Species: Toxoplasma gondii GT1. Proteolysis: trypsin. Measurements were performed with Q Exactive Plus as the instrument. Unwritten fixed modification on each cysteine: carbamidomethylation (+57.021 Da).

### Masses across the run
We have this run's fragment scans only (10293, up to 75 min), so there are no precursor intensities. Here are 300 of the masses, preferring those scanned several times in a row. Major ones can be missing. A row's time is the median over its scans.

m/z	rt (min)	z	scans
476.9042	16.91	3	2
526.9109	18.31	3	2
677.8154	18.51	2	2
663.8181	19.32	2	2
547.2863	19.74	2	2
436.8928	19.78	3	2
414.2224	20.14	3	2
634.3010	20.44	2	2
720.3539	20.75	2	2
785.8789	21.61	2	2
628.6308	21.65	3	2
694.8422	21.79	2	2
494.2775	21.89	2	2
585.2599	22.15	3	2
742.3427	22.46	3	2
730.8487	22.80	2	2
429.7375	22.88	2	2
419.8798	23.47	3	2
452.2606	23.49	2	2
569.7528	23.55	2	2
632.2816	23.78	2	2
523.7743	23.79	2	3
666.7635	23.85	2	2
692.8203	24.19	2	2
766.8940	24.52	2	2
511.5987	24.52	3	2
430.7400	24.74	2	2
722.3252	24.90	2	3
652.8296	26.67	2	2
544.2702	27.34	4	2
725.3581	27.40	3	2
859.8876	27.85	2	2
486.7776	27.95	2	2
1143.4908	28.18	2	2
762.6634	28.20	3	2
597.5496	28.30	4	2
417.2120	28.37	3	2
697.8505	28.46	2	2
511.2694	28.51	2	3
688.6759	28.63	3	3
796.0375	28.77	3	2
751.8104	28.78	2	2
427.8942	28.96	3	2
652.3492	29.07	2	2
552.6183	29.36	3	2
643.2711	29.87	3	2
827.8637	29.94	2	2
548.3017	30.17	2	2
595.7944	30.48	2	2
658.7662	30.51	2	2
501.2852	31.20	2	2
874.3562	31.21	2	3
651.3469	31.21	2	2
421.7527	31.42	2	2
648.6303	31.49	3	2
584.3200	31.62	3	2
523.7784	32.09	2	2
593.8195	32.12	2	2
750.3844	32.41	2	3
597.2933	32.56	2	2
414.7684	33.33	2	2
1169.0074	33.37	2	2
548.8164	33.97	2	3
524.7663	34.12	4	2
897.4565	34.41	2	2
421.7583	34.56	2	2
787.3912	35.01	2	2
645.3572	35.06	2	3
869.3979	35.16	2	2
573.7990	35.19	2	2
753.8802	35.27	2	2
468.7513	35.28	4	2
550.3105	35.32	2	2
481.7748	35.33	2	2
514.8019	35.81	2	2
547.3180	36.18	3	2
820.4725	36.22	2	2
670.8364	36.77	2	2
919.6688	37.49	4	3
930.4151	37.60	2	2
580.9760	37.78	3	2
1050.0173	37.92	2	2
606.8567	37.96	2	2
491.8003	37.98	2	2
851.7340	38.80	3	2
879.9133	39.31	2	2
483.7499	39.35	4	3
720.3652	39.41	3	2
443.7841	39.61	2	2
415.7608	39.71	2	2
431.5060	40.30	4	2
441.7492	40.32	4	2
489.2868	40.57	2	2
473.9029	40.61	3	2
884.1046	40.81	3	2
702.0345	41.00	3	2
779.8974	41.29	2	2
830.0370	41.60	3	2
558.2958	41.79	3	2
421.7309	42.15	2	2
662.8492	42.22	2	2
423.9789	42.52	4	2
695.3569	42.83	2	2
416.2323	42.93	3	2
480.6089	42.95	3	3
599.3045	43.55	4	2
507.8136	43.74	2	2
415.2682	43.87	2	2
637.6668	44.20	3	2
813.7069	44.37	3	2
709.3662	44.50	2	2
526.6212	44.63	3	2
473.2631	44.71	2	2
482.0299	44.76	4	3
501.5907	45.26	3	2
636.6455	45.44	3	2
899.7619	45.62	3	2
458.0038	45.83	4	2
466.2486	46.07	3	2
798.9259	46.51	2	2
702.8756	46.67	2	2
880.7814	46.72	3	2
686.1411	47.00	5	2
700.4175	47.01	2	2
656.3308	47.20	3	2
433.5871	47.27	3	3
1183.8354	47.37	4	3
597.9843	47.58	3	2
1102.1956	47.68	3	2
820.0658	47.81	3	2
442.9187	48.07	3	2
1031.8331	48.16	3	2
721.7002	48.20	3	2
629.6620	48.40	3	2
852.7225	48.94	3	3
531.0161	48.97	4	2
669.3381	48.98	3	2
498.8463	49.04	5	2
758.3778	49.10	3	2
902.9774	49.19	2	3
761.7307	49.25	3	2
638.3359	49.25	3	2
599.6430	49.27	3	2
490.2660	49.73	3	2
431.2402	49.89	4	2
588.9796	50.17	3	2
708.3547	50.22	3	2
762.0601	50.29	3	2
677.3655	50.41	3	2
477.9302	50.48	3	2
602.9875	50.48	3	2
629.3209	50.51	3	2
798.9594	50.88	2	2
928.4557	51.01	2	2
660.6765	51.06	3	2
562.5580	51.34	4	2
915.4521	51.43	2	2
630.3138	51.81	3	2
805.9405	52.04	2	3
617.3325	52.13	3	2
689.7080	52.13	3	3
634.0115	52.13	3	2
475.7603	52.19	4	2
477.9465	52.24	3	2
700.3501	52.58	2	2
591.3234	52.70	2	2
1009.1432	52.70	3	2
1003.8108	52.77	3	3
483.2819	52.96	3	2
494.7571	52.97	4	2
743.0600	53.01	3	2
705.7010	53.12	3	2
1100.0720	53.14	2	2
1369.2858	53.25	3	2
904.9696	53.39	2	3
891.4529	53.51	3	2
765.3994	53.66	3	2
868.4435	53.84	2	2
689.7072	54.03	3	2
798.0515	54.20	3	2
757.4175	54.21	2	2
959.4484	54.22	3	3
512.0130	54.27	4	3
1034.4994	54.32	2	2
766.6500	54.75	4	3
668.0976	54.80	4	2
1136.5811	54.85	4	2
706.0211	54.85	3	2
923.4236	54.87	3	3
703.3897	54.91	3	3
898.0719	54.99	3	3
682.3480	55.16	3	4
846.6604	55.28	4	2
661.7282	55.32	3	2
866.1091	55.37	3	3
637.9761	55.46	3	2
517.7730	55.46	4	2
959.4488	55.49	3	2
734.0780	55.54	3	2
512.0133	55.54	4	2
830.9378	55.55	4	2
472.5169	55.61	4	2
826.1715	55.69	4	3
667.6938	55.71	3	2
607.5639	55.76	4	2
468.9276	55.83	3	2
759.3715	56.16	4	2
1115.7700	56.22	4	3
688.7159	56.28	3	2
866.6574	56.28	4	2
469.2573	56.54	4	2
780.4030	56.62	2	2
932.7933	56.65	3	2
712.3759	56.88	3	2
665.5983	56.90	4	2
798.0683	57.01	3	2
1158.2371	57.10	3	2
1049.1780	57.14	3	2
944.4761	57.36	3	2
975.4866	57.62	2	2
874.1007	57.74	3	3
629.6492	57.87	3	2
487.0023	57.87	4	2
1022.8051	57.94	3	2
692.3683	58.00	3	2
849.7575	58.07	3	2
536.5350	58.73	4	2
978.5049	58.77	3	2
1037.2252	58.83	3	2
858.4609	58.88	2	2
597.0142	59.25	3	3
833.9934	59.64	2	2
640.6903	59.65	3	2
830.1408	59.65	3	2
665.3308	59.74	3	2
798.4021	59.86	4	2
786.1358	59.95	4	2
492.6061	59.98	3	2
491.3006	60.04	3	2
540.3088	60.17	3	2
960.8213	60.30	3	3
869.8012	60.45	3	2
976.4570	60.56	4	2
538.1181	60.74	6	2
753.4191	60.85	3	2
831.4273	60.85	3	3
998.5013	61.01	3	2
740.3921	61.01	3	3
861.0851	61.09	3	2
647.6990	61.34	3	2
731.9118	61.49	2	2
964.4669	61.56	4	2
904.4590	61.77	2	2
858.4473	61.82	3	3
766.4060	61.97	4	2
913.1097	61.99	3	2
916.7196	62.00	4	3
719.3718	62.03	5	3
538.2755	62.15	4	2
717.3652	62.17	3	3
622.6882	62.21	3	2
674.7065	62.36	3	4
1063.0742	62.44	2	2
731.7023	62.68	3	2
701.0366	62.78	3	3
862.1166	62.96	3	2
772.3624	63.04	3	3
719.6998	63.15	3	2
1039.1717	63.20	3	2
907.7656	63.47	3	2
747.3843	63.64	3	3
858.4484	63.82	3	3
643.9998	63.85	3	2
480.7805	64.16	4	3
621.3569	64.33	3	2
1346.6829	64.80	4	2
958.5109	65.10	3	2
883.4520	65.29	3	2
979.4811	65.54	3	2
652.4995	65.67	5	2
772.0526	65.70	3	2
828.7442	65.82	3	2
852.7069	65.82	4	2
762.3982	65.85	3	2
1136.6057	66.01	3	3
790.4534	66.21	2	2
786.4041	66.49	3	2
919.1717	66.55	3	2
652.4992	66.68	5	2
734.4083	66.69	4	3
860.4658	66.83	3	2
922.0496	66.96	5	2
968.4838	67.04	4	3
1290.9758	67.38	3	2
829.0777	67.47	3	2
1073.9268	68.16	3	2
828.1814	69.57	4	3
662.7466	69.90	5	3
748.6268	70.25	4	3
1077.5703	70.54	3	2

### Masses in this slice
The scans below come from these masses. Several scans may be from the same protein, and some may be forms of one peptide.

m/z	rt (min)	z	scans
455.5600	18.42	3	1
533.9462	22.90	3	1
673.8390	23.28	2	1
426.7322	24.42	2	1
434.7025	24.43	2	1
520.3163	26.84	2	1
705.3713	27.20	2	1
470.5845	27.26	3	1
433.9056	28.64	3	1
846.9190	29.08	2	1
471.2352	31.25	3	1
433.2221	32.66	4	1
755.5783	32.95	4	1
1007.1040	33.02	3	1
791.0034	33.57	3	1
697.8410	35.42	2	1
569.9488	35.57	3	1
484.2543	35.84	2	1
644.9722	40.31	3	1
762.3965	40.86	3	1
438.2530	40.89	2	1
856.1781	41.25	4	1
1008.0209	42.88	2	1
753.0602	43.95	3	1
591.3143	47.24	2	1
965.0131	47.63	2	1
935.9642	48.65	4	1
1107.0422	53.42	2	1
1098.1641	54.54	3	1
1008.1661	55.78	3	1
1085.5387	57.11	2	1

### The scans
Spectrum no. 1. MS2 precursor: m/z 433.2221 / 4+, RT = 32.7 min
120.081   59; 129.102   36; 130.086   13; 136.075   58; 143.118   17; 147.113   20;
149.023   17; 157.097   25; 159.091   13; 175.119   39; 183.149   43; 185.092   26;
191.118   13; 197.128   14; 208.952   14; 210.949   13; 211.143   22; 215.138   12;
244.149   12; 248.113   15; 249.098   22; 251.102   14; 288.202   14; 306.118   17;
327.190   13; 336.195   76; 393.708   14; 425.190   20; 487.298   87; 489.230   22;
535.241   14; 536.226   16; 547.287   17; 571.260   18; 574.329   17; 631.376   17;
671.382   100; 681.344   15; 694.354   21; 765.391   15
Peaks accounted for:
m/z 175.119: y1
m/z 487.298: y4
m/z 244.149: y4++
m/z 574.329: y5
m/z 671.382: y6
m/z 336.195: y6++
m/z 393.708: y7++
m/z 571.260: b5
m/z 327.190: y6-H2O++
m/z 248.113: b2-H2O
m/z 249.098: b2-NH3
m/z 306.118: b3-NH3
m/z 157.097: int PS-CO
m/z 183.149: int PL-CO
m/z 185.092: int PS
m/z 211.143: int PL
m/z 489.230: int PLYD
m/z 120.081: imm. F
m/z 136.075: imm. Y
Assignment: QHGFTPLYDPSPSKR, 90%
Protein: Putative transmembrane protein (TGGT1_410370, S7VU98)

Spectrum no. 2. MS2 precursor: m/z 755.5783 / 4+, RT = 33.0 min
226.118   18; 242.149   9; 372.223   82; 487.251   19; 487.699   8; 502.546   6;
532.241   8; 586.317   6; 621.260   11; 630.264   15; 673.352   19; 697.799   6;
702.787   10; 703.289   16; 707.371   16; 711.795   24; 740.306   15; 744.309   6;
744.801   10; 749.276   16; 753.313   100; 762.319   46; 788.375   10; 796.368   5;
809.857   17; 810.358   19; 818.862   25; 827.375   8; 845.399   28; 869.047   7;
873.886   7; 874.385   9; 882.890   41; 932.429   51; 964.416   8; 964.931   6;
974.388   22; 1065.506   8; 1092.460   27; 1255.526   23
Peaks accounted for:
m/z 372.223: y3
m/z 487.251: y4
m/z 586.317: y5
m/z 673.352: y6
m/z 788.375: y7
m/z 845.399: y8
m/z 932.429: y9
m/z 1092.460: y10
m/z 1255.526: y11
m/z 749.276: b6
m/z 974.388: b8
m/z 487.699: b8++
m/z 630.264: b11++
m/z 711.795: b12++
m/z 762.319: b13++
m/z 818.862: b14++
m/z 882.890: b15++
m/z 964.416: b16++
m/z 621.260: b11-H2O++
m/z 702.787: b12-H2O++
m/z 703.289: b12-NH3++
m/z 753.313: b13-H2O++
m/z 809.857: b14-H2O++
m/z 873.886: b15-H2O++
m/z 874.385: b15-NH3++
m/z 226.118: int PQ
m/z 242.149: int LQ
m/z 810.358: b14-H2O++ 13C
Assignment: CGEQHHPQPSTYTLQYCSGDSVDPQK, 99%
Protein: SAG-related sequence SRS57 (TGGT1_308020, A0A125YU72)

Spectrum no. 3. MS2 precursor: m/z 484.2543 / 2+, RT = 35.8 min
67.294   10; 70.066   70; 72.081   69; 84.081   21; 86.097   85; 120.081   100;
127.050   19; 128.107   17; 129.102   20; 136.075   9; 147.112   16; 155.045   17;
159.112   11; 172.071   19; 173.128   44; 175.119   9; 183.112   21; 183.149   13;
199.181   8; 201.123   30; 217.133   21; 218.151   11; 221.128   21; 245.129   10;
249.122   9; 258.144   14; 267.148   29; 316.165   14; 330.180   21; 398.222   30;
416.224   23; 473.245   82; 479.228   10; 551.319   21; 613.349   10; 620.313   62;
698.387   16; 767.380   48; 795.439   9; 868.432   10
Peaks accounted for:
m/z 175.119: y1
m/z 416.224: y4
m/z 473.245: y5
m/z 620.313: y6
m/z 767.380: y7
m/z 868.432: y8
m/z 201.123: b2
m/z 183.112: b2-H2O
m/z 330.180: b3-H2O
m/z 173.128: a2
m/z 221.128: int TF-CO
m/z 249.122: int TF
m/z 70.066: imm. P
m/z 72.081: imm. V
m/z 120.081: imm. F
Assignment: VTFFGPSGR, 99%
Protein: Putative transmembrane protein (TGGT1_410370, S7VU98)

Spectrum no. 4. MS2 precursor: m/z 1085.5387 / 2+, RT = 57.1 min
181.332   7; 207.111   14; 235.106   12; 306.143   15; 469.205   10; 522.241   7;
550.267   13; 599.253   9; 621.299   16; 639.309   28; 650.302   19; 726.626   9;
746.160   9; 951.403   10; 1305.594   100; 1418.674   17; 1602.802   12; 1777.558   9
Peaks accounted for:
m/z 650.302: y6
m/z 951.403: y8
m/z 1305.594: y12
m/z 1418.674: y13
m/z 1602.802: y15
m/z 235.106: b2
m/z 306.143: b3
m/z 469.205: b4
m/z 639.309: b6
m/z 550.267: b5-H2O
m/z 621.299: b6-H2O
m/z 207.111: a2
Assignment: SFAYVAIIPSAVWDESETGK, 90%
Protein: Putative transmembrane protein (TGGT1_410370, S7VU98)

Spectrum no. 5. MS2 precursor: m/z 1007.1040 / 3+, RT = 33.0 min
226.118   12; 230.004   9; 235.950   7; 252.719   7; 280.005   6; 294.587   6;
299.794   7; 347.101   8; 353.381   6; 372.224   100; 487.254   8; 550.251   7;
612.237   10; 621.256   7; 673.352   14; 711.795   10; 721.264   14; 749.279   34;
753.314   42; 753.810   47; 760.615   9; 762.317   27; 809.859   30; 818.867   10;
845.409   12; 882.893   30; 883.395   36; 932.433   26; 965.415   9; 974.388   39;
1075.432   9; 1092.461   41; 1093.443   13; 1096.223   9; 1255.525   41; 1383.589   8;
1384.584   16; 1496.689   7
The same neutral mass as scan 2, in a different charge state and at about the same time. Recurring here: that scan's b15++, y3, y4, y6, y8, y9, y10 and y11.
Peaks accounted for:
m/z 372.224: y3
m/z 487.254: y4
m/z 673.352: y6
m/z 845.409: y8
m/z 932.433: y9
m/z 1092.461: y10
m/z 1255.525: y11
m/z 1383.589: y12
m/z 1496.689: y13
m/z 347.101: b3
m/z 749.279: b6
m/z 974.388: b8
m/z 711.795: b12++
m/z 762.317: b13++
m/z 818.867: b14++
m/z 882.893: b15++
m/z 1075.432: y10-NH3
m/z 621.256: b11-H2O++
m/z 753.314: b13-H2O++
m/z 753.810: b13-NH3++
m/z 809.859: b14-H2O++
m/z 226.118: int PQ
m/z 550.251: int PSTYT
m/z 883.395: b15++ 13C
Assignment: CGEQHHPQPSTYTLQYCSGDSVDPQK, 99%
Protein: SAG-related sequence SRS57 (TGGT1_308020, A0A125YU72)

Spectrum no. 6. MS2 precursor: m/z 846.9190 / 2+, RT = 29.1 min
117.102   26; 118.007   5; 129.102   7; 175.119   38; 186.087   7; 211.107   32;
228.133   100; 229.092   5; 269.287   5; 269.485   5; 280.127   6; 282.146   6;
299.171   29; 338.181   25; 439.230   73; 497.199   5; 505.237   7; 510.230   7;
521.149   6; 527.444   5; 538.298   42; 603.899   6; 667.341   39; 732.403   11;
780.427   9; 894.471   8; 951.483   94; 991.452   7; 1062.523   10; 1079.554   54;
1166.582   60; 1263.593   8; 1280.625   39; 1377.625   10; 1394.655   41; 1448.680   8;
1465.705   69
Peaks accounted for:
m/z 175.119: y1
m/z 338.181: y2
m/z 439.230: y3
m/z 538.298: y4
m/z 667.341: y5
m/z 780.427: y6
m/z 894.471: y7
m/z 951.483: y8
m/z 1079.554: y9
m/z 1166.582: y10
m/z 1280.625: y11
m/z 1394.655: y12
m/z 1465.705: y13
m/z 228.133: b2
m/z 299.171: b3
m/z 1062.523: y9-NH3
m/z 1263.593: y11-NH3
m/z 1377.625: y12-NH3
m/z 1448.680: y13-NH3
m/z 211.107: b2-NH3
m/z 282.146: b3-NH3
m/z 510.230: b5-NH3
m/z 186.087: int AN
m/z 229.092: int NN
Assignment: VQANNSQGNLEVTYR, 99%
Protein: Transmembrane protein (TGGT1_217530, S7WHL7)

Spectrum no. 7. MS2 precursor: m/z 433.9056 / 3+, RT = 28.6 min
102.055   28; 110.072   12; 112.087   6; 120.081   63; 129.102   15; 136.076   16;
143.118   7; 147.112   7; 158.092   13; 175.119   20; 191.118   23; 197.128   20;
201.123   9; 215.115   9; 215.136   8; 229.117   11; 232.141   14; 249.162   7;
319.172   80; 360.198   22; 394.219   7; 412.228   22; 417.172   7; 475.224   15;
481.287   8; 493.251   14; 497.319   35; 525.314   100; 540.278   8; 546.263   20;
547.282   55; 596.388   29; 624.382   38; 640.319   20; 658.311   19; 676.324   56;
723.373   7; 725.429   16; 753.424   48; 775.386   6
Peaks accounted for:
m/z 175.119: y1
m/z 232.141: y2
m/z 319.172: y3
m/z 547.282: y5
m/z 676.324: y6
m/z 775.386: y7
m/z 412.228: b4
m/z 525.314: b5
m/z 624.382: b6
m/z 753.424: b7
m/z 158.092: y1-NH3
m/z 215.115: y2-NH3
m/z 417.172: y4-NH3
m/z 658.311: y6-H2O
m/z 394.219: b4-H2O
m/z 497.319: a5
m/z 596.388: a6
m/z 725.429: a7
m/z 201.123: int VE-CO
m/z 229.117: int VE
m/z 102.055: imm. E
m/z 112.087: imm. R-NH3
Assignment: RPGTLVEIDSGR, 99%
Protein: Putative transmembrane protein (TGGT1_410370, S7VU98)

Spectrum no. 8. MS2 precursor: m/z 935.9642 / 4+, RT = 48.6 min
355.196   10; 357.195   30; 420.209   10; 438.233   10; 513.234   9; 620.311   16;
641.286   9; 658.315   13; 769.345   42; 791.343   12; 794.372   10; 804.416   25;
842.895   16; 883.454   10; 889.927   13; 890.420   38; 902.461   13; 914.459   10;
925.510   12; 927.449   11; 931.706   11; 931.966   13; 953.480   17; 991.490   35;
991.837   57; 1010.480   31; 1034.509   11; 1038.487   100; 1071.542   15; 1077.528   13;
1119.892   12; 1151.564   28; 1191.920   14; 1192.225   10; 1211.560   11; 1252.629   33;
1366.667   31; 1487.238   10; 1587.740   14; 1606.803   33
Peaks accounted for:
m/z 420.209: y4
m/z 794.372: y7
m/z 1038.487: y9
m/z 1151.564: y10
m/z 1252.629: y11
m/z 1606.803: y15
m/z 991.490: y28+++
m/z 513.234: b5
m/z 641.286: b6
m/z 769.345: b7
m/z 889.927: b17++
m/z 931.706: parent-NH3++++
m/z 355.196: int PGSL
m/z 357.195: int PMK
Assignment: APSEQQQPSESERPAGVPMKPGSLTLPFTCLGDTK, 90%
Protein: Putative transmembrane protein (TGGT1_410370, S7VU98)

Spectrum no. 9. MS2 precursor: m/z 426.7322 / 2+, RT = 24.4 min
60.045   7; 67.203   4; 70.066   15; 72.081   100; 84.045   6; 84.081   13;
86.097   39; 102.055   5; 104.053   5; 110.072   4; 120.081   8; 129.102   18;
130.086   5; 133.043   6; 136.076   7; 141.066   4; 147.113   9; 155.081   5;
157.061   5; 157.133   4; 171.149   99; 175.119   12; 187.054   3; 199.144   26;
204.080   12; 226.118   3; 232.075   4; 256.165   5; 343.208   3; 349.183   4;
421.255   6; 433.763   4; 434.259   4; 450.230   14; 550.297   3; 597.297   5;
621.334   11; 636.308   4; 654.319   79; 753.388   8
Peaks accounted for:
m/z 175.119: y1
m/z 349.183: y3
m/z 450.230: y4
m/z 597.297: y5
m/z 654.319: y6
m/z 753.388: y7
m/z 199.144: b2
m/z 256.165: b3
m/z 636.308: y6-H2O
m/z 171.149: a2
m/z 60.045: imm. S
m/z 72.081: imm. V
m/z 120.081: imm. F
Assignment: VVGFTSSR, 99%
Protein: Pyridine nucleotide-disulfide oxidoreductase domain-containing protein (TGGT1_207620, S7VY56)

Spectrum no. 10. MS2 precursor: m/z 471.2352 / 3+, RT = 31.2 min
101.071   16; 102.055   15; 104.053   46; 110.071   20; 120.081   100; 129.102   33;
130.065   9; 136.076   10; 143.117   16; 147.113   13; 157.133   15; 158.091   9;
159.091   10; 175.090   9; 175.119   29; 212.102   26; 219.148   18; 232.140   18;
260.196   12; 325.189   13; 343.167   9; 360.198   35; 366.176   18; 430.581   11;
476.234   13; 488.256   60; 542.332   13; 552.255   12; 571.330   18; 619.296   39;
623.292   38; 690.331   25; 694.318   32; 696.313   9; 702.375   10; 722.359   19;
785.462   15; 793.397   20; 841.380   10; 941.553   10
Peaks accounted for:
m/z 175.119: y1
m/z 232.140: y2
m/z 360.198: y3
m/z 488.256: y4
m/z 619.296: y5
m/z 690.331: y6
m/z 366.176: b3
m/z 552.255: b4
m/z 623.292: b5
m/z 722.359: b6
m/z 793.397: b7
m/z 158.091: y1-NH3
m/z 101.071: imm. Q
m/z 102.055: imm. E
m/z 104.053: imm. M
m/z 110.071: imm. H
m/z 159.091: imm. W
Assignment: VEHWAVAMQQGR, 99%
Protein: Pyridine nucleotide-disulfide oxidoreductase domain-containing protein (TGGT1_207620, S7VY56)

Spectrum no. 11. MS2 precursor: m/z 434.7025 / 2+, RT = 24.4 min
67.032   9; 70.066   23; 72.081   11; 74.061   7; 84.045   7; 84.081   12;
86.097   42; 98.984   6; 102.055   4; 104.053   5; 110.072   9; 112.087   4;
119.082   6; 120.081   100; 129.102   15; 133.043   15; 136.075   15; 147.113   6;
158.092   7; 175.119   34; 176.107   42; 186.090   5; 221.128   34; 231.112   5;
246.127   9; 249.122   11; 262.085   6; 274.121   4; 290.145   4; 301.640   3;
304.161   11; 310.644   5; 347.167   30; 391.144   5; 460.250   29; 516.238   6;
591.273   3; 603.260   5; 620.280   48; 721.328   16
Peaks accounted for:
m/z 175.119: y1
m/z 290.145: y2
m/z 347.167: y3
m/z 460.250: y4
m/z 620.280: y5
m/z 310.644: y5++
m/z 721.328: y6
m/z 249.122: b2
m/z 158.092: y1-NH3
m/z 603.260: y5-NH3
m/z 301.640: y5-H2O++
m/z 231.112: b2-H2O
m/z 391.144: b3-H2O
m/z 221.128: a2
m/z 246.127: int CL-CO
m/z 262.085: int TC
m/z 274.121: int CL
m/z 74.061: imm. T
m/z 86.097: imm. L/I
m/z 112.087: imm. R-NH3
m/z 120.081: imm. F
m/z 133.043: imm. C(cam)
Assignment: FTCLGDR, 99%
Protein: a variant or close relative of Putative transmembrane protein (TGGT1_410370, S7VU98)

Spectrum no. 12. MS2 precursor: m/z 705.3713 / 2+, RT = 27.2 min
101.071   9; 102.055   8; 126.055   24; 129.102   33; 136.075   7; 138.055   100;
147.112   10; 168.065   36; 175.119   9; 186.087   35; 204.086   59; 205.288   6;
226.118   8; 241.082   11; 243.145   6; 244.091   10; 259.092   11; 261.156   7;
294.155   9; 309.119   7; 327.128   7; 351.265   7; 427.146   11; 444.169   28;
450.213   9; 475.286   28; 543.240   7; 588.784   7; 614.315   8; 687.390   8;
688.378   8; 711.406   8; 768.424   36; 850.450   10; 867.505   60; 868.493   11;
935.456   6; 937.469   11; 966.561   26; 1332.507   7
Peaks accounted for:
m/z 147.112: y1
m/z 261.156: y2
m/z 475.286: y4
m/z 711.406: y6
m/z 768.424: y7
m/z 867.505: y8
m/z 966.561: y9
m/z 186.087: b2
m/z 444.169: b4
m/z 543.240: b5
m/z 935.456: b9
m/z 129.102: y1-H2O
m/z 243.145: y2-H2O
m/z 427.146: b4-NH3
m/z 294.155: int VGH
m/z 102.055: imm. E
Assignment: ANEEVVGHVTLNK, 99%
Protein: SAG-related sequence SRS57 (TGGT1_308020, A0A125YU72)

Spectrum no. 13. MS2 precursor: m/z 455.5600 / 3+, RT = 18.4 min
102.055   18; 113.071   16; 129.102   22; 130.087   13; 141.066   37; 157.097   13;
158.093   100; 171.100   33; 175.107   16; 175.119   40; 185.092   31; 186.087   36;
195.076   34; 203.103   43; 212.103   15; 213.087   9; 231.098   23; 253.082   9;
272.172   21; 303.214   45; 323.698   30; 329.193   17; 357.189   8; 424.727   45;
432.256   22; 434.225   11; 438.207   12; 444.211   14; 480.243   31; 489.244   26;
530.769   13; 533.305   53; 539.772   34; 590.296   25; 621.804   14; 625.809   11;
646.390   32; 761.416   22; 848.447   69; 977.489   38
Peaks accounted for:
m/z 175.119: y1
m/z 303.214: y2
m/z 432.256: y3
m/z 533.305: y4
m/z 646.390: y5
m/z 323.698: y5++
m/z 761.416: y6
m/z 848.447: y7
m/z 424.727: y7++
m/z 977.489: y8
m/z 489.244: y8++
m/z 539.772: y9++
m/z 590.296: y10++
m/z 625.809: y11++
m/z 186.087: b2
m/z 480.243: y8-H2O++
m/z 530.769: y9-H2O++
m/z 158.093: a2
m/z 175.107: int TT-CO
m/z 185.092: int TT-H2O
m/z 203.103: int TT
m/z 213.087: int TE-H2O
m/z 231.098: int TE
m/z 102.055: imm. E
Assignment: NATTESDLTEKR, 99%
Protein: Ribosomal protein RPL3 (TGGT1_227360, A0A125YQV1)

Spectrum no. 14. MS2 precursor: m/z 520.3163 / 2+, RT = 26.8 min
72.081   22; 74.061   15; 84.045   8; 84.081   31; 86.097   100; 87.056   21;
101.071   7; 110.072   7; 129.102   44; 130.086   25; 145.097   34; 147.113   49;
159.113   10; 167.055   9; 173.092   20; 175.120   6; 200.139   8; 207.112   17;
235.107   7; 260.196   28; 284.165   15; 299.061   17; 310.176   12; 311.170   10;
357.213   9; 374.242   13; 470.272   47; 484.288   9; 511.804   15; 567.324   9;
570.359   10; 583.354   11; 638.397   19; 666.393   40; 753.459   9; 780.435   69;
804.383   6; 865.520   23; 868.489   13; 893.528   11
Peaks accounted for:
m/z 147.113: y1
m/z 260.196: y2
m/z 374.242: y3
m/z 570.359: y5
m/z 470.272: b4
m/z 567.324: b5
m/z 284.165: b5++
m/z 666.393: b6
m/z 780.435: b7
m/z 129.102: y1-H2O
m/z 130.086: y1-NH3
m/z 357.213: y3-NH3
m/z 865.520: y8-H2O
m/z 638.397: a6
m/z 511.804: parent-NH3++
m/z 311.170: int PVN
m/z 72.081: imm. V
m/z 84.045: imm. E-H2O
m/z 84.081: imm. K-NH3
m/z 86.097: imm. L/I
m/z 87.056: imm. N
Assignment: RALEPVNLK, 99%
Protein: Ribosomal protein RPL3 (TGGT1_227360, A0A125YQV1)

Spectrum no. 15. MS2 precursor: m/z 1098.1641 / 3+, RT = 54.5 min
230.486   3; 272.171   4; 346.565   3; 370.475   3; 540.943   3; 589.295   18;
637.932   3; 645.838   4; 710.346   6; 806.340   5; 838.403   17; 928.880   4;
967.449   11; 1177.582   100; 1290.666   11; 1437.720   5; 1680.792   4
Peaks accounted for:
m/z 272.171: y2
m/z 710.346: y6
m/z 838.403: y8
m/z 967.449: y9
m/z 1177.582: y11
m/z 589.295: y11++
m/z 1290.666: y12
m/z 645.838: y12++
Assignment: EHPDMTIECVDDGLGGEFLPLEGATSSYPR, 90%
Protein: SAG-related sequence SRS57 (TGGT1_308020, A0A125YU72)

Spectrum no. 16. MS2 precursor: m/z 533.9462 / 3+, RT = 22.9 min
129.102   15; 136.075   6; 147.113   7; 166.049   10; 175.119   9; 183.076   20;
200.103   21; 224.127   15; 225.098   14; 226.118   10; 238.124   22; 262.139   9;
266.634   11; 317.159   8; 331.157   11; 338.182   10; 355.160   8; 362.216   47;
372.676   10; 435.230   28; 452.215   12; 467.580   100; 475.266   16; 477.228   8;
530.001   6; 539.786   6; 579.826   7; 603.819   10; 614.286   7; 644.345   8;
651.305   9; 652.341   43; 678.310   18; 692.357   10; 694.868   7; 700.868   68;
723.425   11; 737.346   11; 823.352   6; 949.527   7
Peaks accounted for:
m/z 175.119: y1
m/z 723.425: y6
m/z 362.216: y6++
m/z 949.527: y8
m/z 475.266: y8++
m/z 539.786: y9++
m/z 603.819: y10++
m/z 652.341: y11++
m/z 435.230: y11+++
m/z 700.868: y12++
m/z 467.580: y12+++
m/z 200.103: b2
m/z 651.305: b6
m/z 692.357: y12-NH3++
m/z 183.076: b2-NH3
m/z 226.118: int QP
m/z 355.160: int PQE
m/z 452.215: int PPQE
m/z 678.310: int PPQEPE
Assignment: AQPPQEPEPPTRPR, 99%
Protein: Putative transmembrane protein (TGGT1_410370, S7VU98)

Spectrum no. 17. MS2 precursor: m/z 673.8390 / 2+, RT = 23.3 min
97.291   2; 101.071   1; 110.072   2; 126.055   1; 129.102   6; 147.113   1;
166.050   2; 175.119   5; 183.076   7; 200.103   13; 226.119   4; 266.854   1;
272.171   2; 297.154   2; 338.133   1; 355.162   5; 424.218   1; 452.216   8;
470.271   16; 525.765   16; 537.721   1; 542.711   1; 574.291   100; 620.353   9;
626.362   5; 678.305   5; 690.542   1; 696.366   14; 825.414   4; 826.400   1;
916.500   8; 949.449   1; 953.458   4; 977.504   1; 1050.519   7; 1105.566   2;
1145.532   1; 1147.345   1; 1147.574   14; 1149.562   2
Compared with scan 16, this peptide measures about 253.15 Da lighter. Recurring here: scan 16's b2 and y1. Moved by the same mass, divided by the ion's charge: that scan's y6 to 470.271 (y4 here), y8 to 696.366 (y6 here), y11++ to 525.765 (y9++ here), y12++ to 574.291 (y10++ here).
Peaks accounted for:
m/z 175.119: y1
m/z 470.271: y4
m/z 696.366: y6
m/z 825.414: y7
m/z 953.458: y8
m/z 1050.519: y9
m/z 525.765: y9++
m/z 1147.574: y10
m/z 574.291: y10++
m/z 200.103: b2
m/z 297.154: b3
m/z 183.076: b2-NH3
m/z 226.119: int QP
m/z 355.162: int PQE
m/z 452.216: int PPQE
m/z 678.305: int PPQEPE
m/z 101.071: imm. Q
Assignment: AQPPQEPEPPTR, 99%
Protein: Putative transmembrane protein (TGGT1_410370, S7VU98) (or a close relative)

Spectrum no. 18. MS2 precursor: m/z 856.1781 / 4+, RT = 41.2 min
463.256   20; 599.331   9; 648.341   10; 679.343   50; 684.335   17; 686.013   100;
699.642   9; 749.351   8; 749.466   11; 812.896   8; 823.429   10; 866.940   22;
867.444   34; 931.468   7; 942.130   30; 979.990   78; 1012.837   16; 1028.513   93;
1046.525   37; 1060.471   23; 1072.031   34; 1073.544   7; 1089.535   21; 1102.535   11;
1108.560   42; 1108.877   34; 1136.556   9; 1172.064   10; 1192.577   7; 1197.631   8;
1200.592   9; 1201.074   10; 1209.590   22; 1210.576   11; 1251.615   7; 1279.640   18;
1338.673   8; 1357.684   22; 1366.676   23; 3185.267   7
Peaks accounted for:
m/z 866.940: y16++
m/z 931.468: y17++
m/z 979.990: y18++
m/z 1028.513: y19++
m/z 686.013: y19+++
m/z 1072.031: y20++
m/z 1136.556: y21++
m/z 1172.064: y22++
m/z 1200.592: y23++
m/z 1012.837: y29+++
m/z 1046.525: y30+++
m/z 599.331: b6
m/z 1279.640: b13
m/z 1366.676: b14
m/z 679.343: b7-NH3
m/z 1338.673: a14
m/z 867.444: y16++ 13C
Assignment: VGQTGRPPQTGAESPPEGPSRPSYLSEGWAAVR, 90%
Protein: Transmembrane protein (TGGT1_217530, S7WHL7)

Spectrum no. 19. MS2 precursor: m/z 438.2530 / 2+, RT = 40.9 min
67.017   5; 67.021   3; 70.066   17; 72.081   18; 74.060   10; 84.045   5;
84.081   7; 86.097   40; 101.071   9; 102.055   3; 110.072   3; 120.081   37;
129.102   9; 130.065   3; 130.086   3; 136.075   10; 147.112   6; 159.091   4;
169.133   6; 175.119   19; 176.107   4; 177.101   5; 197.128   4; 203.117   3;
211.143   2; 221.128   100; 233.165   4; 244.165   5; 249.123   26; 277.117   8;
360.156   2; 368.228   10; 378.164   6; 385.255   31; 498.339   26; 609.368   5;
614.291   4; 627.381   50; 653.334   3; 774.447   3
Peaks accounted for:
m/z 175.119: y1
m/z 385.255: y3
m/z 498.339: y4
m/z 627.381: y5
m/z 774.447: y6
m/z 249.123: b2
m/z 378.164: b3
m/z 368.228: y3-NH3
m/z 609.368: y5-H2O
m/z 360.156: b3-H2O
m/z 74.060: a1
m/z 221.128: a2
m/z 211.143: int IP
m/z 277.117: int FE
m/z 70.066: imm. P
m/z 84.045: imm. E-H2O
m/z 86.097: imm. L/I
m/z 102.055: imm. E
m/z 120.081: imm. F
Assignment: TFEIPLR, 99%
Protein: Transmembrane protein (TGGT1_217530, S7WHL7)

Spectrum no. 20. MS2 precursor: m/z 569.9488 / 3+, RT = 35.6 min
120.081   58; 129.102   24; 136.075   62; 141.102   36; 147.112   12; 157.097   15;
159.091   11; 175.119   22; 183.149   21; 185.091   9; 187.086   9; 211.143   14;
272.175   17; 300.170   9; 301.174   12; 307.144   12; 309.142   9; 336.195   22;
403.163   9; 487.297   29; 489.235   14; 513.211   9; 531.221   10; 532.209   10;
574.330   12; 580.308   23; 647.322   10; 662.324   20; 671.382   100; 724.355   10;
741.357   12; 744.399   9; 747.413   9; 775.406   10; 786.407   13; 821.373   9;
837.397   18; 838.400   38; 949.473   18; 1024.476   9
Peaks accounted for:
m/z 175.119: y1
m/z 487.297: y4
m/z 574.330: y5
m/z 671.382: y6
m/z 336.195: y6++
m/z 786.407: y7
m/z 949.473: y8
m/z 580.308: y10++
m/z 531.221: b5-H2O
m/z 741.357: b7-H2O
m/z 157.097: int PS-CO
m/z 183.149: int PL-CO
m/z 185.091: int PS
m/z 211.143: int PL
m/z 489.235: int PLYD
m/z 120.081: imm. F
m/z 136.075: imm. Y
Assignment: QDGFTPLYDPSPSKR, 99%
Protein: a variant or close relative of Putative transmembrane protein (TGGT1_410370, S7VU98)

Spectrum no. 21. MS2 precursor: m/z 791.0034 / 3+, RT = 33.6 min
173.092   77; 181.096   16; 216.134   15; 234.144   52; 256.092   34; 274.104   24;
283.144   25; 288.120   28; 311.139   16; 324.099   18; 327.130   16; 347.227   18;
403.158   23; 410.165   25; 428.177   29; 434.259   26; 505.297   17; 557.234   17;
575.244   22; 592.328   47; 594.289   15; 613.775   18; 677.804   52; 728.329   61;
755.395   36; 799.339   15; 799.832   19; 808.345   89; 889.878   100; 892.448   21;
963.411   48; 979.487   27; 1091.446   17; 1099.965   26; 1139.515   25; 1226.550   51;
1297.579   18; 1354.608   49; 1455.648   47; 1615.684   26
Peaks accounted for:
m/z 234.144: y2
m/z 347.227: y3
m/z 434.259: y4
m/z 505.297: y5
m/z 592.328: y6
m/z 755.395: y7
m/z 892.448: y8
m/z 979.487: y9
m/z 1139.515: y10
m/z 1226.550: y11
m/z 613.775: y11++
m/z 1297.579: y12
m/z 1354.608: y13
m/z 677.804: y13++
m/z 1455.648: y14
m/z 728.329: y14++
m/z 1615.684: y15
m/z 808.345: y15++
m/z 889.878: y16++
m/z 963.411: y17++
m/z 1099.965: y20++
m/z 173.092: b2
m/z 288.120: b3
m/z 216.134: y2-H2O
m/z 799.339: y15-H2O++
m/z 799.832: y15-NH3++
m/z 1091.446: y20-NH3++
m/z 327.130: b4-H2O
m/z 428.177: b5-H2O
m/z 575.244: b6-H2O
m/z 256.092: int DGT-H2O
m/z 274.104: int DGT
m/z 283.144: int FY-CO
m/z 311.139: int FY
m/z 324.099: int YC
Assignment: TADGTFYCTGASCSHYSASLSK, 99%
Protein: Pyridine nucleotide-disulfide oxidoreductase domain-containing protein (TGGT1_207620, S7VY56)

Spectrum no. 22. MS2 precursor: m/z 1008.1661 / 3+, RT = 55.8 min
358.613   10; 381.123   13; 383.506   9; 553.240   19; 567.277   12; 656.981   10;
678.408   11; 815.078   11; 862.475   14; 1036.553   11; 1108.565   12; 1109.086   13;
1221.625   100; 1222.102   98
Peaks accounted for:
m/z 862.475: y7
m/z 1036.553: y18++
m/z 1108.565: y20++
m/z 1221.625: y22++
m/z 381.123: int CGY
m/z 567.277: int PESGPV
Assignment: VTCGYPESGPVNLEVDLSKDANFIEIR, 60%
Protein: SAG-related sequence SRS57 (TGGT1_308020, A0A125YU72), if the peptide is right

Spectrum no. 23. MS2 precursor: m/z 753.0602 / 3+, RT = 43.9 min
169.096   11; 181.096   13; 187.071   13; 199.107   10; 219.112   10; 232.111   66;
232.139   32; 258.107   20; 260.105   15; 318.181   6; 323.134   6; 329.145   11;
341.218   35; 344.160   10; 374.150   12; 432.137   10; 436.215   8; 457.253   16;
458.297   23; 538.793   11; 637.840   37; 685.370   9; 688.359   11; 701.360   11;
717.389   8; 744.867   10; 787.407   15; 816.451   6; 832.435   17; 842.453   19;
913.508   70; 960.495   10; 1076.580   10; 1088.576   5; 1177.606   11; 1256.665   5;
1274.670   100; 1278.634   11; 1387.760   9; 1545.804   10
Peaks accounted for:
m/z 232.139: y2
m/z 717.389: y6
m/z 816.451: y7
m/z 913.508: y8
m/z 457.253: y8++
m/z 1076.580: y9
m/z 538.793: y9++
m/z 1177.606: y10
m/z 1274.670: y11
m/z 637.840: y11++
m/z 1387.760: y12
m/z 1545.804: y14
m/z 260.105: b2
m/z 374.150: b3
m/z 1256.665: y11-H2O
m/z 685.370: y12-H2O++
m/z 232.111: a2
m/z 169.096: int PA
m/z 181.096: int PT-H2O
m/z 199.107: int PT
Assignment: CVNGPALSAIPTYPVEIKDGR, 99%
Protein: Pyridine nucleotide-disulfide oxidoreductase domain-containing protein (TGGT1_207620, S7VY56)

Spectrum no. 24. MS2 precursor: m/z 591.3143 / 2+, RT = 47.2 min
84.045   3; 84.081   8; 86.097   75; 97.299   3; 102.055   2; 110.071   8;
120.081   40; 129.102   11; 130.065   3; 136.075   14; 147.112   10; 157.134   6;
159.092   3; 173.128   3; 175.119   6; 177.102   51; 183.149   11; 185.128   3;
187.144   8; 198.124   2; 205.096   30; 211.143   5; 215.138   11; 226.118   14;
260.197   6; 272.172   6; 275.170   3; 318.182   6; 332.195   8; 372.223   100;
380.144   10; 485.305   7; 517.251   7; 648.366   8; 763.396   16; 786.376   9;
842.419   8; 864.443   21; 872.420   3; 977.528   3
Peaks accounted for:
m/z 147.112: y1
m/z 275.170: y3
m/z 372.223: y4
m/z 485.305: y5
m/z 648.366: y6
m/z 763.396: y7
m/z 864.443: y8
m/z 977.528: y9
m/z 205.096: b2
m/z 318.182: b3
m/z 129.102: y1-H2O
m/z 177.102: a2
m/z 183.149: int IP-CO
m/z 187.144: int LT-CO
m/z 211.143: int IP
m/z 215.138: int LT
m/z 226.118: int PGA
m/z 380.144: int TDY
m/z 84.081: imm. K-NH3
m/z 86.097: imm. L/I
m/z 120.081: imm. F
m/z 136.075: imm. Y
Assignment: GFLTDYIPGAK, 99%
Protein: SAG-related sequence SRS57 (TGGT1_308020, A0A125YU72)

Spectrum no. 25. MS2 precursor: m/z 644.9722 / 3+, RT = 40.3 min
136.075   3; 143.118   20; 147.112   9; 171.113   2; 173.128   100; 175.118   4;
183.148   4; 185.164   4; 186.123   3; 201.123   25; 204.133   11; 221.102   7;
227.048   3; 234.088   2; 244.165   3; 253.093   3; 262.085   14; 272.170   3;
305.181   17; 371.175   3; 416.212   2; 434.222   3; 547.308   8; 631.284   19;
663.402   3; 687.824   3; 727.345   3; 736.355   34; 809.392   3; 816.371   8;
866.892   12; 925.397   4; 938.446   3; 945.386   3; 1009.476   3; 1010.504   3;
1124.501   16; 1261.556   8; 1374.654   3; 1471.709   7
Peaks accounted for:
m/z 147.112: y1
m/z 204.133: y2
m/z 305.181: y3
m/z 434.222: y4
m/z 547.308: y5
m/z 938.446: y8
m/z 1009.476: y9
m/z 1261.556: y11
m/z 631.284: y11++
m/z 1374.654: y12
m/z 687.824: y12++
m/z 1471.709: y13
m/z 736.355: y13++
m/z 816.371: y14++
m/z 866.892: y15++
m/z 201.123: b2
m/z 809.392: b7
m/z 1124.501: b10
m/z 186.123: y2-H2O
m/z 416.212: y4-H2O
m/z 727.345: y13-H2O++
m/z 173.128: a2
m/z 234.088: int TC-CO
m/z 253.093: int HD
m/z 262.085: int TC
m/z 371.175: int CPL
Assignment: TVTCPLHDAEFDLETGK, 99%
Protein: Pyridine nucleotide-disulfide oxidoreductase domain-containing protein (TGGT1_207620, S7VY56)

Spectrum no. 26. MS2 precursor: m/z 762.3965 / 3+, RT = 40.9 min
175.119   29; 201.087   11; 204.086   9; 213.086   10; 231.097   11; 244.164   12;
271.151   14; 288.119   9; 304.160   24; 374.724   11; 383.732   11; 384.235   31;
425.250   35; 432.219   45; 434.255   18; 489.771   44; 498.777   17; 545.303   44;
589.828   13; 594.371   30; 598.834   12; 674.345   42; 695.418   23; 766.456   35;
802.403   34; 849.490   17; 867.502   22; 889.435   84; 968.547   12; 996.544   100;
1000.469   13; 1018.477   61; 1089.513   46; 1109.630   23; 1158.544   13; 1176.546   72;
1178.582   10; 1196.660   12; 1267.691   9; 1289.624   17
Peaks accounted for:
m/z 175.119: y1
m/z 304.160: y2
m/z 432.219: y3
m/z 545.303: y4
m/z 674.345: y5
m/z 802.403: y6
m/z 889.435: y7
m/z 1018.477: y8
m/z 1089.513: y9
m/z 1176.546: y10
m/z 1289.624: y11
m/z 271.151: b2
m/z 384.235: b3
m/z 594.371: b5
m/z 695.418: b6
m/z 766.456: b7
m/z 383.732: b7++
m/z 867.502: b8
m/z 434.255: b8++
m/z 996.544: b9
m/z 498.777: b9++
m/z 1109.630: b10
m/z 1196.660: b11
m/z 598.834: b11++
m/z 1267.691: b12
m/z 1000.469: y8-H2O
m/z 1158.544: y10-H2O
m/z 374.724: b7-H2O++
m/z 849.490: b8-H2O
m/z 425.250: b8-H2O++
m/z 489.771: b9-H2O++
m/z 589.828: b11-H2O++
m/z 968.547: a9
m/z 201.087: int AE
m/z 213.086: int TE-H2O
m/z 231.097: int TE
m/z 288.119: int SAE
Assignment: NRIPLTATELSAESQEIQER, 99%
Protein: Putative transmembrane protein (TGGT1_410370, S7VU98)

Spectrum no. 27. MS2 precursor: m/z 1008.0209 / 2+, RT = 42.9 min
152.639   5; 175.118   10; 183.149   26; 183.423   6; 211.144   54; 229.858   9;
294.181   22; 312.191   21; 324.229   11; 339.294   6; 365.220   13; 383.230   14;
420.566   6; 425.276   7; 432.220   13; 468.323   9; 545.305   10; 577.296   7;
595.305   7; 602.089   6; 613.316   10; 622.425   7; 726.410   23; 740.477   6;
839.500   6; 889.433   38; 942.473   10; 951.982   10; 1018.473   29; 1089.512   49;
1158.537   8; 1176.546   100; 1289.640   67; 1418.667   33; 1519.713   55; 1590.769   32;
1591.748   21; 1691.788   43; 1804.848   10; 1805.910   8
Against scan 26, this peptide measures about 270.14 Da lighter. The peaks in common include that scan's y1, y3, y4, y7, y8, y9, y10 and y11. Moved by the same mass: scan 26's b5 to 324.229 (b3 here), b6 to 425.276 (b4 here), b9 to 726.410 (b7 here), b10 to 839.500 (b8 here).
Peaks accounted for:
m/z 175.118: y1
m/z 432.220: y3
m/z 545.305: y4
m/z 889.433: y7
m/z 1018.473: y8
m/z 1089.512: y9
m/z 1176.546: y10
m/z 1289.640: y11
m/z 1418.667: y12
m/z 1519.713: y13
m/z 1590.769: y14
m/z 1691.788: y15
m/z 211.144: b2
m/z 324.229: b3
m/z 425.276: b4
m/z 726.410: b7
m/z 839.500: b8
m/z 1158.537: y10-H2O
m/z 942.473: y17-H2O++
m/z 183.149: a2
m/z 294.181: int PLT-H2O
m/z 312.191: int PLT
m/z 383.230: int PLTA
m/z 613.316: int PLTATE
Assignment: IPLTATELSAESQEIQER, 99%
Protein: Putative transmembrane protein (TGGT1_410370, S7VU98)

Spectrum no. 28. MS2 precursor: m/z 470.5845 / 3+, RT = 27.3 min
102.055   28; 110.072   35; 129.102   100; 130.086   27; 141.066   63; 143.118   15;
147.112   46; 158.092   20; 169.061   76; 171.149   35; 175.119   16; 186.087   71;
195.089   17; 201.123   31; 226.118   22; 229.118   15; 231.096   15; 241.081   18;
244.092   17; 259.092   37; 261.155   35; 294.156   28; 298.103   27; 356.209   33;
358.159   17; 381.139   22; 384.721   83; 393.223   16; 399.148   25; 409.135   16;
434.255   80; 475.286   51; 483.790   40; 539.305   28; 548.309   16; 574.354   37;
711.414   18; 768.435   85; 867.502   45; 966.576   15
Same neutral mass as scan 12, at another charge and at about the same time. Recurring here: scan 12's b2, y1, y2, y4, y6, y7, y8 and y9.
Peaks accounted for:
m/z 147.112: y1
m/z 261.155: y2
m/z 475.286: y4
m/z 574.354: y5
m/z 711.414: y6
m/z 356.209: y6++
m/z 768.435: y7
m/z 384.721: y7++
m/z 867.502: y8
m/z 434.255: y8++
m/z 966.576: y9
m/z 483.790: y9++
m/z 548.309: y10++
m/z 186.087: b2
m/z 129.102: y1-H2O
m/z 130.086: y1-NH3
m/z 539.305: y10-H2O++
m/z 169.061: b2-NH3
m/z 298.103: b3-NH3
m/z 158.092: a2
m/z 195.089: int GH
m/z 201.123: int VT
m/z 229.118: int EV
m/z 231.096: int EE-CO
m/z 241.081: int EE-H2O
m/z 244.092: int NE
m/z 259.092: int EE
m/z 294.156: int VGH
m/z 358.159: int EEV
m/z 393.223: int VVGH
m/z 102.055: imm. E
m/z 110.072: imm. H
Assignment: ANEEVVGHVTLNK, 99%
Protein: SAG-related sequence SRS57 (TGGT1_308020, A0A125YU72)

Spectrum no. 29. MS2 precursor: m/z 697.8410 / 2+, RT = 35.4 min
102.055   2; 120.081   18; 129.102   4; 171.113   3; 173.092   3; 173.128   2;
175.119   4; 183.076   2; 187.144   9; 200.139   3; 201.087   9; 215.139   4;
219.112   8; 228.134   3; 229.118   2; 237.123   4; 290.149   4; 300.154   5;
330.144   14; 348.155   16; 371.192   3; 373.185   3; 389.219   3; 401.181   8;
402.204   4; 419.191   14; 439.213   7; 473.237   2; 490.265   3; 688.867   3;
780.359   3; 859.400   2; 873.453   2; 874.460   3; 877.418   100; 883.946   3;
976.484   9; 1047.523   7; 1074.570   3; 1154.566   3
Peaks accounted for:
m/z 175.119: y1
m/z 780.359: y7
m/z 877.418: y8
m/z 439.213: y8++
m/z 976.484: y9
m/z 1047.523: y10
m/z 201.087: b2
m/z 348.155: b3
m/z 419.191: b4
m/z 859.400: y8-H2O
m/z 183.076: b2-H2O
m/z 330.144: b3-H2O
m/z 401.181: b4-H2O
m/z 102.055: a1
m/z 173.092: a2
m/z 171.113: int AV
m/z 219.112: int AF
m/z 290.149: int AFA
m/z 389.219: int AFAV
m/z 120.081: imm. F
Assignment: EAFAVPTSCVASR, 99%
Protein: Transmembrane protein (TGGT1_217530, S7WHL7)

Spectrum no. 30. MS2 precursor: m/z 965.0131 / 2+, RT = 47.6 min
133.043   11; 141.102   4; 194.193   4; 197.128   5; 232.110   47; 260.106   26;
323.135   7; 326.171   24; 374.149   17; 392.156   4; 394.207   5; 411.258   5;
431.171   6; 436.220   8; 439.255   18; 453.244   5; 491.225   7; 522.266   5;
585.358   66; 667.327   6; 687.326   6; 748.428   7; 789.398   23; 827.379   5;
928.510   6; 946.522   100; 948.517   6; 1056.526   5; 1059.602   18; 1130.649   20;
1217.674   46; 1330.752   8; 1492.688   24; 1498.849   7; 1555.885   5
Against scan 23, the neutral mass is about 328.15 Da lighter. Recurring here: scan 23's b2 and b3. Moved by the same mass: that scan's y8 to 585.358 (y5 here), y9 to 748.428 (y6 here), y11 to 946.522 (y8 here), y12 to 1059.602 (y9 here), y14 to 1217.674 (y11 here).
Peaks accounted for:
m/z 585.358: y5
m/z 748.428: y6
m/z 946.522: y8
m/z 1059.602: y9
m/z 1130.649: y10
m/z 1217.674: y11
m/z 1330.752: y12
m/z 1498.849: y14
m/z 1555.885: y15
m/z 260.106: b2
m/z 374.149: b3
m/z 431.171: b4
m/z 928.510: y8-H2O
m/z 133.043: a1
m/z 232.110: a2
m/z 197.128: int PV
m/z 326.171: int PVE
m/z 439.255: int PVEI
Assignment: CVNGPALSAIPTYPVEIK, 99%
Protein: Pyridine nucleotide-disulfide oxidoreductase domain-containing protein (TGGT1_207620, S7VY56)

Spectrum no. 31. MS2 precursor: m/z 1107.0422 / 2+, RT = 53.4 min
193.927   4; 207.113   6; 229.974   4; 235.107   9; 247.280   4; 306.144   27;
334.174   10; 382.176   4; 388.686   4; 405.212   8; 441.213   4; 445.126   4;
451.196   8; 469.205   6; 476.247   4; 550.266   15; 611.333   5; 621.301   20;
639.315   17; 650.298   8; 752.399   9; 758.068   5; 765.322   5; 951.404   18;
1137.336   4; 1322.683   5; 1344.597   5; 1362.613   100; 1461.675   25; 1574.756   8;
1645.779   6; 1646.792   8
Peaks accounted for:
m/z 650.298: y6
m/z 765.322: y7
m/z 951.404: y8
m/z 1362.613: y12
m/z 1461.675: y13
m/z 1574.756: y14
m/z 1645.779: y15
m/z 235.107: b2
m/z 306.144: b3
m/z 469.205: b4
m/z 639.315: b6
m/z 752.399: b7
m/z 1344.597: y12-H2O
m/z 451.196: b4-H2O
m/z 550.266: b5-H2O
m/z 621.301: b6-H2O
m/z 207.113: a2
m/z 441.213: a4
m/z 334.174: int AYV
m/z 382.176: int FAY
m/z 405.212: int AYVA
m/z 1646.792: y15 13C
Assignment: SFAYVAIVPNTVWDESETGK, 99%
Protein: a variant or close relative of Putative transmembrane protein (TGGT1_410370, S7VU98)

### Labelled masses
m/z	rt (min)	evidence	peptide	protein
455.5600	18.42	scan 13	NATTESDLTEKR	Ribosomal protein RPL3 (A0A125YQV1)
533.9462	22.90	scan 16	AQPPQEPEPPTRPR	Putative transmembrane protein (S7VU98)
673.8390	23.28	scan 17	AQPPQEPEPPTR	Putative transmembrane protein (S7VU98) (or a close relative)
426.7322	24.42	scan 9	VVGFTSSR	Pyridine nucleotide-disulfide oxidoreductase domain-containing protein (S7VY56)
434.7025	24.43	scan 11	FTCLGDR	a variant or close relative of Putative transmembrane protein (S7VU98)
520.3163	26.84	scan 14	RALEPVNLK	Ribosomal protein RPL3 (A0A125YQV1)
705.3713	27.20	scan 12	ANEEVVGHVTLNK	SAG-related sequence SRS57 (A0A125YU72)
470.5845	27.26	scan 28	ANEEVVGHVTLNK	SAG-related sequence SRS57 (A0A125YU72)
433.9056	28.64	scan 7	RPGTLVEIDSGR	Putative transmembrane protein (S7VU98)
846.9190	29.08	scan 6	VQANNSQGNLEVTYR	Transmembrane protein (S7WHL7)
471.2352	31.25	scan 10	VEHWAVAMQQGR	Pyridine nucleotide-disulfide oxidoreductase domain-containing protein (S7VY56)
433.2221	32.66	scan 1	QHGFTPLYDPSPSKR	Putative transmembrane protein (S7VU98)
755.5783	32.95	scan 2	CGEQHHPQPSTYTLQYCSGDSVDPQK	SAG-related sequence SRS57 (A0A125YU72)
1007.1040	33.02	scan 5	CGEQHHPQPSTYTLQYCSGDSVDPQK	SAG-related sequence SRS57 (A0A125YU72)
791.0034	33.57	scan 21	TADGTFYCTGASCSHYSASLSK	Pyridine nucleotide-disulfide oxidoreductase domain-containing protein (S7VY56)
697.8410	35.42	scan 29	EAFAVPTSCVASR	Transmembrane protein (S7WHL7)
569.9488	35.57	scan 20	QDGFTPLYDPSPSKR	a variant or close relative of Putative transmembrane protein (S7VU98)
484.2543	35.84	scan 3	VTFFGPSGR	Putative transmembrane protein (S7VU98)
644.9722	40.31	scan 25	TVTCPLHDAEFDLETGK	Pyridine nucleotide-disulfide oxidoreductase domain-containing protein (S7VY56)
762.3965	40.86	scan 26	NRIPLTATELSAESQEIQER	Putative transmembrane protein (S7VU98)
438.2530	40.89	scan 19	TFEIPLR	Transmembrane protein (S7WHL7)
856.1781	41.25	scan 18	VGQTGRPPQTGAESPPEGPSRPSYLSEGWAAVR	Transmembrane protein (S7WHL7)
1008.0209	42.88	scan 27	IPLTATELSAESQEIQER	Putative transmembrane protein (S7VU98)
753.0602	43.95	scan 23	CVNGPALSAIPTYPVEIKDGR	Pyridine nucleotide-disulfide oxidoreductase domain-containing protein (S7VY56)
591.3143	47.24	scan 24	GFLTDYIPGAK	SAG-related sequence SRS57 (A0A125YU72)
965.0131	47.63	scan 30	CVNGPALSAIPTYPVEIK	Pyridine nucleotide-disulfide oxidoreductase domain-containing protein (S7VY56)
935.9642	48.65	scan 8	APSEQQQPSESERPAGVPMKPGSLTLPFTCLGDTK	Putative transmembrane protein (S7VU98)
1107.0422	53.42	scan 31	SFAYVAIVPNTVWDESETGK	a variant or close relative of Putative transmembrane protein (S7VU98)
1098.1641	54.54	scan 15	EHPDMTIECVDDGLGGEFLPLEGATSSYPR	SAG-related sequence SRS57 (A0A125YU72)
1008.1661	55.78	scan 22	VTCGYPESGPVNLEVDLSKDANFIEIR (uncertain)	SAG-related sequence SRS57 (A0A125YU72), if the peptide is right
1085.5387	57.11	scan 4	SFAYVAIIPSAVWDESETGK	Putative transmembrane protein (S7VU98)

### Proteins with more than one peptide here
- Scans 1, 3, 4, 7, 8, 11, 16, 17, 20, 26, 27 and 31: 12 peptides of Putative transmembrane protein (TGGT1_410370, S7VU98) or of its close relatives.
- Scans 2, 5, 12, 15, 24 and 28: 4 peptides of SAG-related sequence SRS57 (TGGT1_308020, A0A125YU72). These scans cover residues 76-118, 135-145 and 237-262 of its 385 residues. Scan 22 may belong here too.
- Scans 6, 18, 19 and 29: 4 peptides of Transmembrane protein (TGGT1_217530, S7WHL7). These scans cover residues 239-271, 340-354, 386-398 and 494-500 of its 577 residues.
- Scans 9, 10, 21, 23, 25 and 30: 6 peptides of Pyridine nucleotide-disulfide oxidoreductase domain-containing protein (TGGT1_207620, S7VY56). These scans cover residues 141-162, 170-207, 447-454 and 534-545 of its 664 residues.
- Scans 13 and 14: 2 peptides of Ribosomal protein RPL3 (TGGT1_227360, A0A125YQV1). These scans cover residues 292-303 and 348-356 of its 389 residues.